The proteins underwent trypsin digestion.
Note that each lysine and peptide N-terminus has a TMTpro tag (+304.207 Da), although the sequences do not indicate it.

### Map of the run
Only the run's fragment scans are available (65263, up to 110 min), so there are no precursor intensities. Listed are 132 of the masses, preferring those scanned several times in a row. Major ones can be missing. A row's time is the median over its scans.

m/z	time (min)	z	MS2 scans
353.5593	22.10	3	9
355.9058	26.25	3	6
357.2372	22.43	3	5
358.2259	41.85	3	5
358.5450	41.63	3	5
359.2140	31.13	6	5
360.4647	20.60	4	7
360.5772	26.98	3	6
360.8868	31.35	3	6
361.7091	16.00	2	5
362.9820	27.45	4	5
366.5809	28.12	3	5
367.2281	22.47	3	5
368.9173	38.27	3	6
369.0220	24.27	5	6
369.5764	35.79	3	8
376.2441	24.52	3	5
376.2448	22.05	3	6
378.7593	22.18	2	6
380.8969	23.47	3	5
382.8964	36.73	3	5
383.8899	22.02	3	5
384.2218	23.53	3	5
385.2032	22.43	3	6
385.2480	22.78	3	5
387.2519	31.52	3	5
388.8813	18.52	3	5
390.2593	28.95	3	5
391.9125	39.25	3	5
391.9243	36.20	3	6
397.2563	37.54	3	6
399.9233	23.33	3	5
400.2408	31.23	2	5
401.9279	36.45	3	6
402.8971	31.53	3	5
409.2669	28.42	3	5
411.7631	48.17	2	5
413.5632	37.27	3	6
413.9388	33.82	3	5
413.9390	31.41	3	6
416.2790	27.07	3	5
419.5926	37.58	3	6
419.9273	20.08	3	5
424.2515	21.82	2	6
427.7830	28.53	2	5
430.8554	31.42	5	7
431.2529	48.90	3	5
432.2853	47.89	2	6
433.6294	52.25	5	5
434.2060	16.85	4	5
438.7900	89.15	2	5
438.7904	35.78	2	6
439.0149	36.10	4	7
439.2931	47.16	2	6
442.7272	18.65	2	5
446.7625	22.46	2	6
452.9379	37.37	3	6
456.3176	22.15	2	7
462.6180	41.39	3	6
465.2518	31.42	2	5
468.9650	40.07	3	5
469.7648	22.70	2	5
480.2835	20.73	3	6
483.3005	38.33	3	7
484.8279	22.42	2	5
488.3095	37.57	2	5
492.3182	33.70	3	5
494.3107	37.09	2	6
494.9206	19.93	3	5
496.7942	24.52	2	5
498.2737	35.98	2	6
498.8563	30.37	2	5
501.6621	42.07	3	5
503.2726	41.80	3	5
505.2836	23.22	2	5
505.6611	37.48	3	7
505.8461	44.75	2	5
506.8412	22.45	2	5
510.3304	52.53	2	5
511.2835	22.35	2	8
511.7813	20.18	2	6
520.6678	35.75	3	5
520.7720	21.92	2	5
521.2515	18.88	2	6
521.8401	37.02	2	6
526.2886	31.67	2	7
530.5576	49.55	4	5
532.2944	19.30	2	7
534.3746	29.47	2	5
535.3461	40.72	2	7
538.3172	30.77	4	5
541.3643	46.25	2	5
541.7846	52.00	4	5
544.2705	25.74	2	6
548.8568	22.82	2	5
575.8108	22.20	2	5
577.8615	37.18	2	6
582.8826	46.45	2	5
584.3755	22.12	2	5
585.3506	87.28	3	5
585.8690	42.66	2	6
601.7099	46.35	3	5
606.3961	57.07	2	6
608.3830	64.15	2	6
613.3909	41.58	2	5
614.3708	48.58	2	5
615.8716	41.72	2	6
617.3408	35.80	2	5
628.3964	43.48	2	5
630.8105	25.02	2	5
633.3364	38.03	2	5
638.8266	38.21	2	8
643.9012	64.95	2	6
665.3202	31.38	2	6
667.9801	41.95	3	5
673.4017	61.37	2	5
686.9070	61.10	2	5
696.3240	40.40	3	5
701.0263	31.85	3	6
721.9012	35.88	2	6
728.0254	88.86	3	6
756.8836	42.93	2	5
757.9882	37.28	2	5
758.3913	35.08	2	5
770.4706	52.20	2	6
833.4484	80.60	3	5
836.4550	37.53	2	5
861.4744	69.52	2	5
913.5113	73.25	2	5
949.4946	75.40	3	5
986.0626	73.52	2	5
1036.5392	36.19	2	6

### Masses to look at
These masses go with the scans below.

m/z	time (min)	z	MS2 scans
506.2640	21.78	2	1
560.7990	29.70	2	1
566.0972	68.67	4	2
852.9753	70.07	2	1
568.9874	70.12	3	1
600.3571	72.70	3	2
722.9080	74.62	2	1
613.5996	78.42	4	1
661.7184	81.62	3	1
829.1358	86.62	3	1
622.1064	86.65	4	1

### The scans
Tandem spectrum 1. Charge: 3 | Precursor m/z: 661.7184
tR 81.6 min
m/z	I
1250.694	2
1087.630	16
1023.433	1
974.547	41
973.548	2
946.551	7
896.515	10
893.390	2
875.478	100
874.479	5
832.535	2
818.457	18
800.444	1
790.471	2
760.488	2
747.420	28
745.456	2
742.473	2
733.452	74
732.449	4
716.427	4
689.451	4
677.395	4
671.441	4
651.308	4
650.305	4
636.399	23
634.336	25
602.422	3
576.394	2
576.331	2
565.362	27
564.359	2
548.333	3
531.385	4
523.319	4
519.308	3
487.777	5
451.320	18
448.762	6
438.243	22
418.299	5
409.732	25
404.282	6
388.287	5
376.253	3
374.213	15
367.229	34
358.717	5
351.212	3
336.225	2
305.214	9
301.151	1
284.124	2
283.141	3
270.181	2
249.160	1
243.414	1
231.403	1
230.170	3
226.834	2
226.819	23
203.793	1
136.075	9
Interpretation: VDDLAGVLYPANK
Conf.: 0.99
Fragment matches:
| m/z | ion |
|---|---|
| 875.478 | b6+ |
| 733.452 | y4+ |
| 974.547 | b7+ |
| 367.229 | y4++ |
| 747.420 | b4+ |
| 565.362 | y2+ |
| 634.336 | b3+ |
| 636.399 | y3+ |
| 451.320 | y1+ |
| 818.457 | b5+ |
| 1087.630 | b8+ |
| 896.515 | y5+ |
| 305.214 | tag ion |
| 136.075 | immonium Y |
| 946.551 | a7+ |
| 404.282 | b1+ |
| 448.762 | y5++ |
| 358.717 | y4-NH3++ |
| 716.427 | y4-NH3+ |
| 283.141 | PAN internal |
| 548.333 | y2-NH3+ |
| 519.308 | b2+ |
| 270.181 | GVL internal |
| 1250.694 | b9+ |
| 800.444 | b5-H2O+ |

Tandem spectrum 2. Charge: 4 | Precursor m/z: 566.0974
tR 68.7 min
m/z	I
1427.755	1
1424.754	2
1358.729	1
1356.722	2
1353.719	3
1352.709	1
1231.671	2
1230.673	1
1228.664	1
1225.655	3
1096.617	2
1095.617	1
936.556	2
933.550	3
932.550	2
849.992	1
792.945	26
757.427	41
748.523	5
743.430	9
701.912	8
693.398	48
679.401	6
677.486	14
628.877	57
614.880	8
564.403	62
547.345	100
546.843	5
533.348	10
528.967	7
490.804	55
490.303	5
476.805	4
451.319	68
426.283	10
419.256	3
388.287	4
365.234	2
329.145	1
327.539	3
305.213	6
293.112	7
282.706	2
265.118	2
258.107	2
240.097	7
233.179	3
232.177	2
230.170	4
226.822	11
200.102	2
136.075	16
Interpretation: NKELYEQALLK
Conf.: 0.99
Fragment matches:
| m/z | ion |
|---|---|
| 547.345 | b4++ |
| 451.319 | y1+ |
| 564.403 | y2+ |
| 628.877 | b5++ |
| 490.804 | b3++ |
| 693.398 | b6++ |
| 757.427 | b7++ |
| 792.945 | b8++ |
| 136.075 | immonium Y |
| 677.486 | y3+ |
| 426.283 | b2++ |
| 293.112 | YE internal |
| 240.097 | EQ-H2O internal |
| 305.213 | tag ion |
| 748.523 | y4+ |
| 419.256 | b1+ |
| 282.706 | y2++ |
| 265.118 | YE-CO internal |
| 258.107 | EQ internal |
| 200.102 | QA internal |
| 329.145 | EQA internal |

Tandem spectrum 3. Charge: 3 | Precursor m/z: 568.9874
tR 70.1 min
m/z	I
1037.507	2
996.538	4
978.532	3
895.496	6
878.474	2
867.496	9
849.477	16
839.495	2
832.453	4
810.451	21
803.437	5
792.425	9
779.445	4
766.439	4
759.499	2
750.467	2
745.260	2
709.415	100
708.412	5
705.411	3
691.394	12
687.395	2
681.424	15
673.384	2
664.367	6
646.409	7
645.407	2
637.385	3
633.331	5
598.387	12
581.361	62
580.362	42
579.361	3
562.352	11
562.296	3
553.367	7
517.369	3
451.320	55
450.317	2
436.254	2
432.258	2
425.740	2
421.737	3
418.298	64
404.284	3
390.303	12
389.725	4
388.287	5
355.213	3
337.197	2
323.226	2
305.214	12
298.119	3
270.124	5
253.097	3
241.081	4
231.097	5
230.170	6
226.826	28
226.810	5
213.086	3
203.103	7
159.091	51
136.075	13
Interpretation: LYQWTEEK
Conf.: 0.99
Fragment matches:
| m/z | ion |
|---|---|
| 709.415 | b3+ |
| 418.298 | b1+ |
| 581.361 | b2+ |
| 451.320 | y1+ |
| 159.091 | immonium W |
| 580.362 | y2+ |
| 810.451 | y4+ |
| 681.424 | a3+ |
| 136.075 | immonium Y |
| 691.394 | y3-H2O+ |
| 305.214 | tag ion |
| 390.303 | a1+ |
| 562.352 | y2-H2O+ |
| 553.367 | a2+ |
| 203.103 | TE-CO internal |
| 895.496 | b4+ |
| 231.097 | TE internal |
| 996.538 | b5+ |
| 978.532 | b5-H2O+ |
| 213.086 | TE-H2O internal |
| 878.474 | b4-NH3+ |

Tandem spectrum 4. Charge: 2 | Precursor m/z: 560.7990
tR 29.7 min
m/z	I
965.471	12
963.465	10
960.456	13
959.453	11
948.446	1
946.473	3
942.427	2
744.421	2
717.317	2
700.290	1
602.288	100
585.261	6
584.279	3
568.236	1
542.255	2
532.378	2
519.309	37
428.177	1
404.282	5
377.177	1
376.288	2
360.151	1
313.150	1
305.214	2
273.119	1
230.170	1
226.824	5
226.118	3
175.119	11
Interpretation: VDPQSDR
Conf.: 0.60
Fragment matches:
| m/z | ion |
|---|---|
| 602.288 | y5+ |
| 519.309 | b2+ |
| 175.119 | y1+ |
| 585.261 | y5-NH3+ |
| 404.282 | b1+ |
| 584.279 | y5-H2O+ |
| 226.118 | PQ internal |
| 946.473 | b6+ |
| 376.288 | a1+ |
| 744.421 | b4+ |
| 717.317 | y6+ |
| 305.214 | tag ion |
| 377.177 | y3+ |
| 428.177 | DPQS internal |
| 273.119 | y2-NH3+ |
| 360.151 | y3-NH3+ |
| 313.150 | PQS internal |
| 700.290 | y6-NH3+ |

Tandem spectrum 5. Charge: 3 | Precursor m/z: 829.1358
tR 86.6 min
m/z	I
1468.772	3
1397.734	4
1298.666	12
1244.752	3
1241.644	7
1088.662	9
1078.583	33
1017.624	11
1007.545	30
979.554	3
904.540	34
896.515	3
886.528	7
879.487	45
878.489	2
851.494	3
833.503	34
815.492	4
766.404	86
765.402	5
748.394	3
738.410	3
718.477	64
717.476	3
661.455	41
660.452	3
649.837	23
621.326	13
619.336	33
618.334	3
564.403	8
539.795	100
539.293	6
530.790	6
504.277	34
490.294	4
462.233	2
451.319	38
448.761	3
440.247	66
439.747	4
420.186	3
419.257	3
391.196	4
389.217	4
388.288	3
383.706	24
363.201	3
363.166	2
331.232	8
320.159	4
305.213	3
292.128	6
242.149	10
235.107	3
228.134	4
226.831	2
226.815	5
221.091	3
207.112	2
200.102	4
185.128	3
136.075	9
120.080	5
Interpretation: NAEFLQAYGVAIADGPLK
Conf.: 0.99
Fragment matches:
| m/z | ion |
|---|---|
| 766.404 | b4+ |
| 718.477 | y4+ |
| 879.487 | b5+ |
| 661.455 | y3+ |
| 451.319 | y1+ |
| 904.540 | y6+ |
| 833.503 | y5+ |
| 1078.583 | b7+ |
| 619.336 | b3+ |
| 1007.545 | b6+ |
| 1298.666 | b9+ |
| 1017.624 | y7+ |
| 242.149 | LQ internal |
| 1088.662 | y8+ |
| 136.075 | immonium Y |
| 331.232 | y3++ |
| 564.403 | y2+ |
| 1241.644 | b8+ |
| 886.528 | y6-H2O+ |
| 292.128 | AYG internal |
| 120.080 | immonium F |
| 815.492 | y5-H2O+ |
| 389.217 | FLQ internal |
| 320.159 | YGV internal |
| 391.196 | AYGV internal |
| 200.102 | QA internal |
| 490.294 | b2+ |
| 1397.734 | b10+ |
| 228.134 | GVA internal |
| 420.186 | QAYG internal |
| 738.410 | a4+ |
| 1468.772 | b11+ |
| 185.128 | AI internal |
| 851.494 | y14-H2O++ |
| 979.554 | a6+ |
| 1244.752 | y10+ |
| 419.257 | b1+ |
| 235.107 | AY internal |
| 305.213 | tag ion |
| 221.091 | YG internal |
| 748.394 | b4-H2O+ |
| 363.166 | QAY internal |
| 207.112 | AY-CO internal |

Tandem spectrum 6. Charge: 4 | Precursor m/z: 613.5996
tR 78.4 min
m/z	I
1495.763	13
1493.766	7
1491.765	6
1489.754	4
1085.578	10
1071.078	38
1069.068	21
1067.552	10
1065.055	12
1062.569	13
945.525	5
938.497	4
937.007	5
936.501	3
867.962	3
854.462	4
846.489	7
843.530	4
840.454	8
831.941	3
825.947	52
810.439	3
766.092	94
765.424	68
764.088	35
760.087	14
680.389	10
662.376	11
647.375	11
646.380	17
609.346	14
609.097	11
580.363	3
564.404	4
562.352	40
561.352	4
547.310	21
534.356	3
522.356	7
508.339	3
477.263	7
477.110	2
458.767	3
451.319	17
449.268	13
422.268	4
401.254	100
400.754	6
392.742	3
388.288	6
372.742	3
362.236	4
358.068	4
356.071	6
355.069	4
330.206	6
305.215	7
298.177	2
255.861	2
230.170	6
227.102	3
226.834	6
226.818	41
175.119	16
Interpretation: GSLPIALDEVITDGHKR and a sodium ion in place of a proton (+21.982 Da), position not fixed by the fragments
Conf.: 0.90
Fragment matches:
| m/z | ion |
|---|---|
| 401.254 | y4++ |
| 562.352 | b3+ |
| 175.119 | y1+ |
| 609.346 | precursor-NH3++++ |
| 449.268 | b2+ |
| 609.097 | precursor-H2O++++ |
| 840.454 | y12++ |
| 305.215 | tag ion |
| 945.525 | y14++ |
| 937.007 | y14-NH3++ |
| 843.530 | b6+ |
| 362.236 | b1+ |
| 534.356 | a3+ |
| 831.941 | y12-NH3++ |
| 392.742 | y4-NH3++ |
| 372.742 | y3++ |
| 458.767 | y5++ |
| 298.177 | SLP internal |

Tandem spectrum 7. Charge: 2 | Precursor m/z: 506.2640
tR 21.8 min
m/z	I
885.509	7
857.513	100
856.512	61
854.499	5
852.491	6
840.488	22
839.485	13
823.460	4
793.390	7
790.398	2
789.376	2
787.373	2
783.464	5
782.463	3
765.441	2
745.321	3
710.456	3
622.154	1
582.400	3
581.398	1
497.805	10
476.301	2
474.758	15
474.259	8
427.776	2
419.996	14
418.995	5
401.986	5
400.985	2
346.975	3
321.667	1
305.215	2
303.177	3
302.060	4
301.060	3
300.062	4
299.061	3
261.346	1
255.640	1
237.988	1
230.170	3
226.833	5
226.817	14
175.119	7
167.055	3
Interpretation: unassigned

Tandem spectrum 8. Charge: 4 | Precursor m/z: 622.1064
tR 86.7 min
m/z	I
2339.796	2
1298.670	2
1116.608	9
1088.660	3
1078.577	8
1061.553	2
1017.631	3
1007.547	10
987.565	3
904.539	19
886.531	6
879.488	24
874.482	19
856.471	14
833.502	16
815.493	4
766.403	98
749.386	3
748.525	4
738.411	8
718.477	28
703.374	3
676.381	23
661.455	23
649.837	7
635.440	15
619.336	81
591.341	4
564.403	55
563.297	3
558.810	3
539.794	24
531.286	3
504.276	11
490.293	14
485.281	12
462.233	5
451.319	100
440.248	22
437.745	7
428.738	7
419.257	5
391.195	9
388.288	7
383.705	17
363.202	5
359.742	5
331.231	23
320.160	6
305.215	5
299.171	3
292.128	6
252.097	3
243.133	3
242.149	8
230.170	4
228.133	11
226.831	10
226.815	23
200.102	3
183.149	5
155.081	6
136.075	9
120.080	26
Same neutral mass as scan 5, in a different charge state and at about the same time. Shared peaks include that scan's y2+, y3+, y3++, y4+, y5+, y6+, y7+ and y8+.
Interpretation: NAEFLQAYGVAIADGPLK
Conf.: 0.99
Fragment matches:
| m/z | ion |
|---|---|
| 451.319 | y1+ |
| 766.403 | b4+ |
| 619.336 | b3+ |
| 564.403 | y2+ |
| 718.477 | y4+ |
| 120.080 | immonium F |
| 879.488 | b5+ |
| 331.231 | y3++ |
| 661.455 | y3+ |
| 904.539 | y6+ |
| 833.502 | y5+ |
| 490.293 | b2+ |
| 228.133 | GVA internal |
| 1007.547 | b6+ |
| 391.195 | AYGV internal |
| 136.075 | immonium Y |
| 738.411 | a4+ |
| 242.149 | LQ internal |
| 1078.577 | b7+ |
| 292.128 | AYG internal |
| 320.160 | YGV internal |
| 155.081 | GP internal |
| 886.531 | y6-H2O+ |
| 419.257 | b1+ |
| 359.742 | y4++ |
| 305.215 | tag ion |
| 815.493 | y5-H2O+ |
| 591.341 | a3+ |
| 1088.660 | y8+ |
| 200.102 | QA internal |
| 1017.631 | y7+ |
| 1298.670 | b9+ |
| 1061.553 | b7-NH3+ |

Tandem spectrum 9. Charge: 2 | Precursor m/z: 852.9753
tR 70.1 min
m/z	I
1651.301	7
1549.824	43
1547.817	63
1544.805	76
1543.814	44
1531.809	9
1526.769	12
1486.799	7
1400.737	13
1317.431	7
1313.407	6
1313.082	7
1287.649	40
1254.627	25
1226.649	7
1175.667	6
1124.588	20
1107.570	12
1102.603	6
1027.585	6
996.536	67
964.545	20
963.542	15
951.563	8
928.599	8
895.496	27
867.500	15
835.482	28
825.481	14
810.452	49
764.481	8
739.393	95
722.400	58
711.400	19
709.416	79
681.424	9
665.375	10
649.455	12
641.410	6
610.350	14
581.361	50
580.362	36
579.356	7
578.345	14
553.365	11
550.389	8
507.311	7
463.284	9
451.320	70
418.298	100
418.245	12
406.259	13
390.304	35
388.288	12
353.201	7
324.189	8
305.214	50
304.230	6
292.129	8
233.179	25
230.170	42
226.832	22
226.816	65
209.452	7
Same neutral mass as scan 3, in a different charge state and at about the same time. The peaks in common include that scan's b1+, b2+, b3+, b4+, b5+, y1+, y2+ and y4+.
Interpretation: LYQWTEEK
Conf.: 0.99
Fragment matches:
| m/z | ion |
|---|---|
| 418.298 | b1+ |
| 709.416 | b3+ |
| 451.320 | y1+ |
| 996.536 | b5+ |
| 305.214 | tag ion |
| 581.361 | b2+ |
| 810.452 | y4+ |
| 1287.649 | y7+ |
| 580.362 | y2+ |
| 390.304 | a1+ |
| 895.496 | b4+ |
| 1254.627 | b7+ |
| 1124.588 | y6+ |
| 867.500 | a4+ |
| 1107.570 | b6-H2O+ |
| 553.365 | a2+ |
| 681.424 | a3+ |

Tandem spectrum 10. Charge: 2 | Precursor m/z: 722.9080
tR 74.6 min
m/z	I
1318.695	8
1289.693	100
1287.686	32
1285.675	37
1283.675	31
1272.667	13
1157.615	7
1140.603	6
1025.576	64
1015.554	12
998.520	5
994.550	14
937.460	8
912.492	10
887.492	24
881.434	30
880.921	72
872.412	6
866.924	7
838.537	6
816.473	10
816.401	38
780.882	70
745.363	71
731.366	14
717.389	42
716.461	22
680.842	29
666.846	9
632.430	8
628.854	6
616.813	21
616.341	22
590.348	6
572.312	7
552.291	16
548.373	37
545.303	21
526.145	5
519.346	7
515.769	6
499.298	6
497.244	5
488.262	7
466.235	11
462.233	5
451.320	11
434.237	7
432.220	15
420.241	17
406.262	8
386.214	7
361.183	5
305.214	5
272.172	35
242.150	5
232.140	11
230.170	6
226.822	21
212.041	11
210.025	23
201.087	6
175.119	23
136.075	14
Interpretation: DIGQYIYLR
Conf.: 0.55
Runners-up: DIGQYLYLR (0.30)
Mass alone cannot separate the I and L versions.
Fragment matches (best match):
| m/z | ion |
|---|---|
| 1025.576 | y8+ |
| 175.119 | y1+ |
| 420.241 | b1+ |
| 136.075 | immonium Y |
| 994.550 | b6+ |
| 912.492 | y7+ |
| 1157.615 | b7+ |
| 434.237 | y3-NH3+ |
| 590.348 | b3+ |
| 305.214 | tag ion |
Likely co-fragmented peptide: ERQEQQEQEAAELQAVTAIAEGR [z=4] - y2+ 232.140, y3+ 361.183, y4+ 432.220, y5+ 545.303, y6+ 616.341, y7+ 717.389, y9+ 887.492, y10+ 1015.554

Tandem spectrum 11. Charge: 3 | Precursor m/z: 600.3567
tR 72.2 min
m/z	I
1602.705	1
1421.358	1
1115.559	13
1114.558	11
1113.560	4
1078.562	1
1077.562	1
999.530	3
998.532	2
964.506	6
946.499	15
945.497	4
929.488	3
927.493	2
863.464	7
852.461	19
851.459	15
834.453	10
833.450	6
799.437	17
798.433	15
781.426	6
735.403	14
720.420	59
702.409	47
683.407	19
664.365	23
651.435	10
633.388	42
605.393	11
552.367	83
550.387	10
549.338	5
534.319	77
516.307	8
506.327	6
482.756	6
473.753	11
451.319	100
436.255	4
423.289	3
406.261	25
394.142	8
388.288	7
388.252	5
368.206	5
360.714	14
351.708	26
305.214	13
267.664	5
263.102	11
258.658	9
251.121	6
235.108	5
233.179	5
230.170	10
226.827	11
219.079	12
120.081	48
Interpretation: MLDAQTIATVK
Conf.: 0.99
Fragment matches:
| m/z | ion |
|---|---|
| 451.319 | y1+ |
| 664.365 | b3+ |
| 946.499 | b6-H2O+ |
| 735.403 | b4+ |
| 305.214 | tag ion |
| 550.387 | y2+ |
| 651.435 | y3+ |
| 863.464 | b5+ |
| 964.506 | b6+ |
| 549.338 | b2+ |
| 436.255 | b1+ |

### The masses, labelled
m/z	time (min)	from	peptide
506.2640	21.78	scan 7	unknown
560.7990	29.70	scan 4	VDPQSDR (uncertain)
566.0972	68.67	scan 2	NKELYEQALLK
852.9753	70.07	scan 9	LYQWTEEK
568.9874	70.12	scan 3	LYQWTEEK
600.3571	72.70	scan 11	MLDAQTIATVK
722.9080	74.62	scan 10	DIGQYIYLR (uncertain)
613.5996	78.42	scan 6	GSLPIALDEVITDGHKR with a sodium ion in place of a proton (+21.982 Da) (unlocalised)
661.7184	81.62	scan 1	VDDLAGVLYPANK
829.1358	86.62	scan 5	NAEFLQAYGVAIADGPLK
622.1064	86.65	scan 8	NAEFLQAYGVAIADGPLK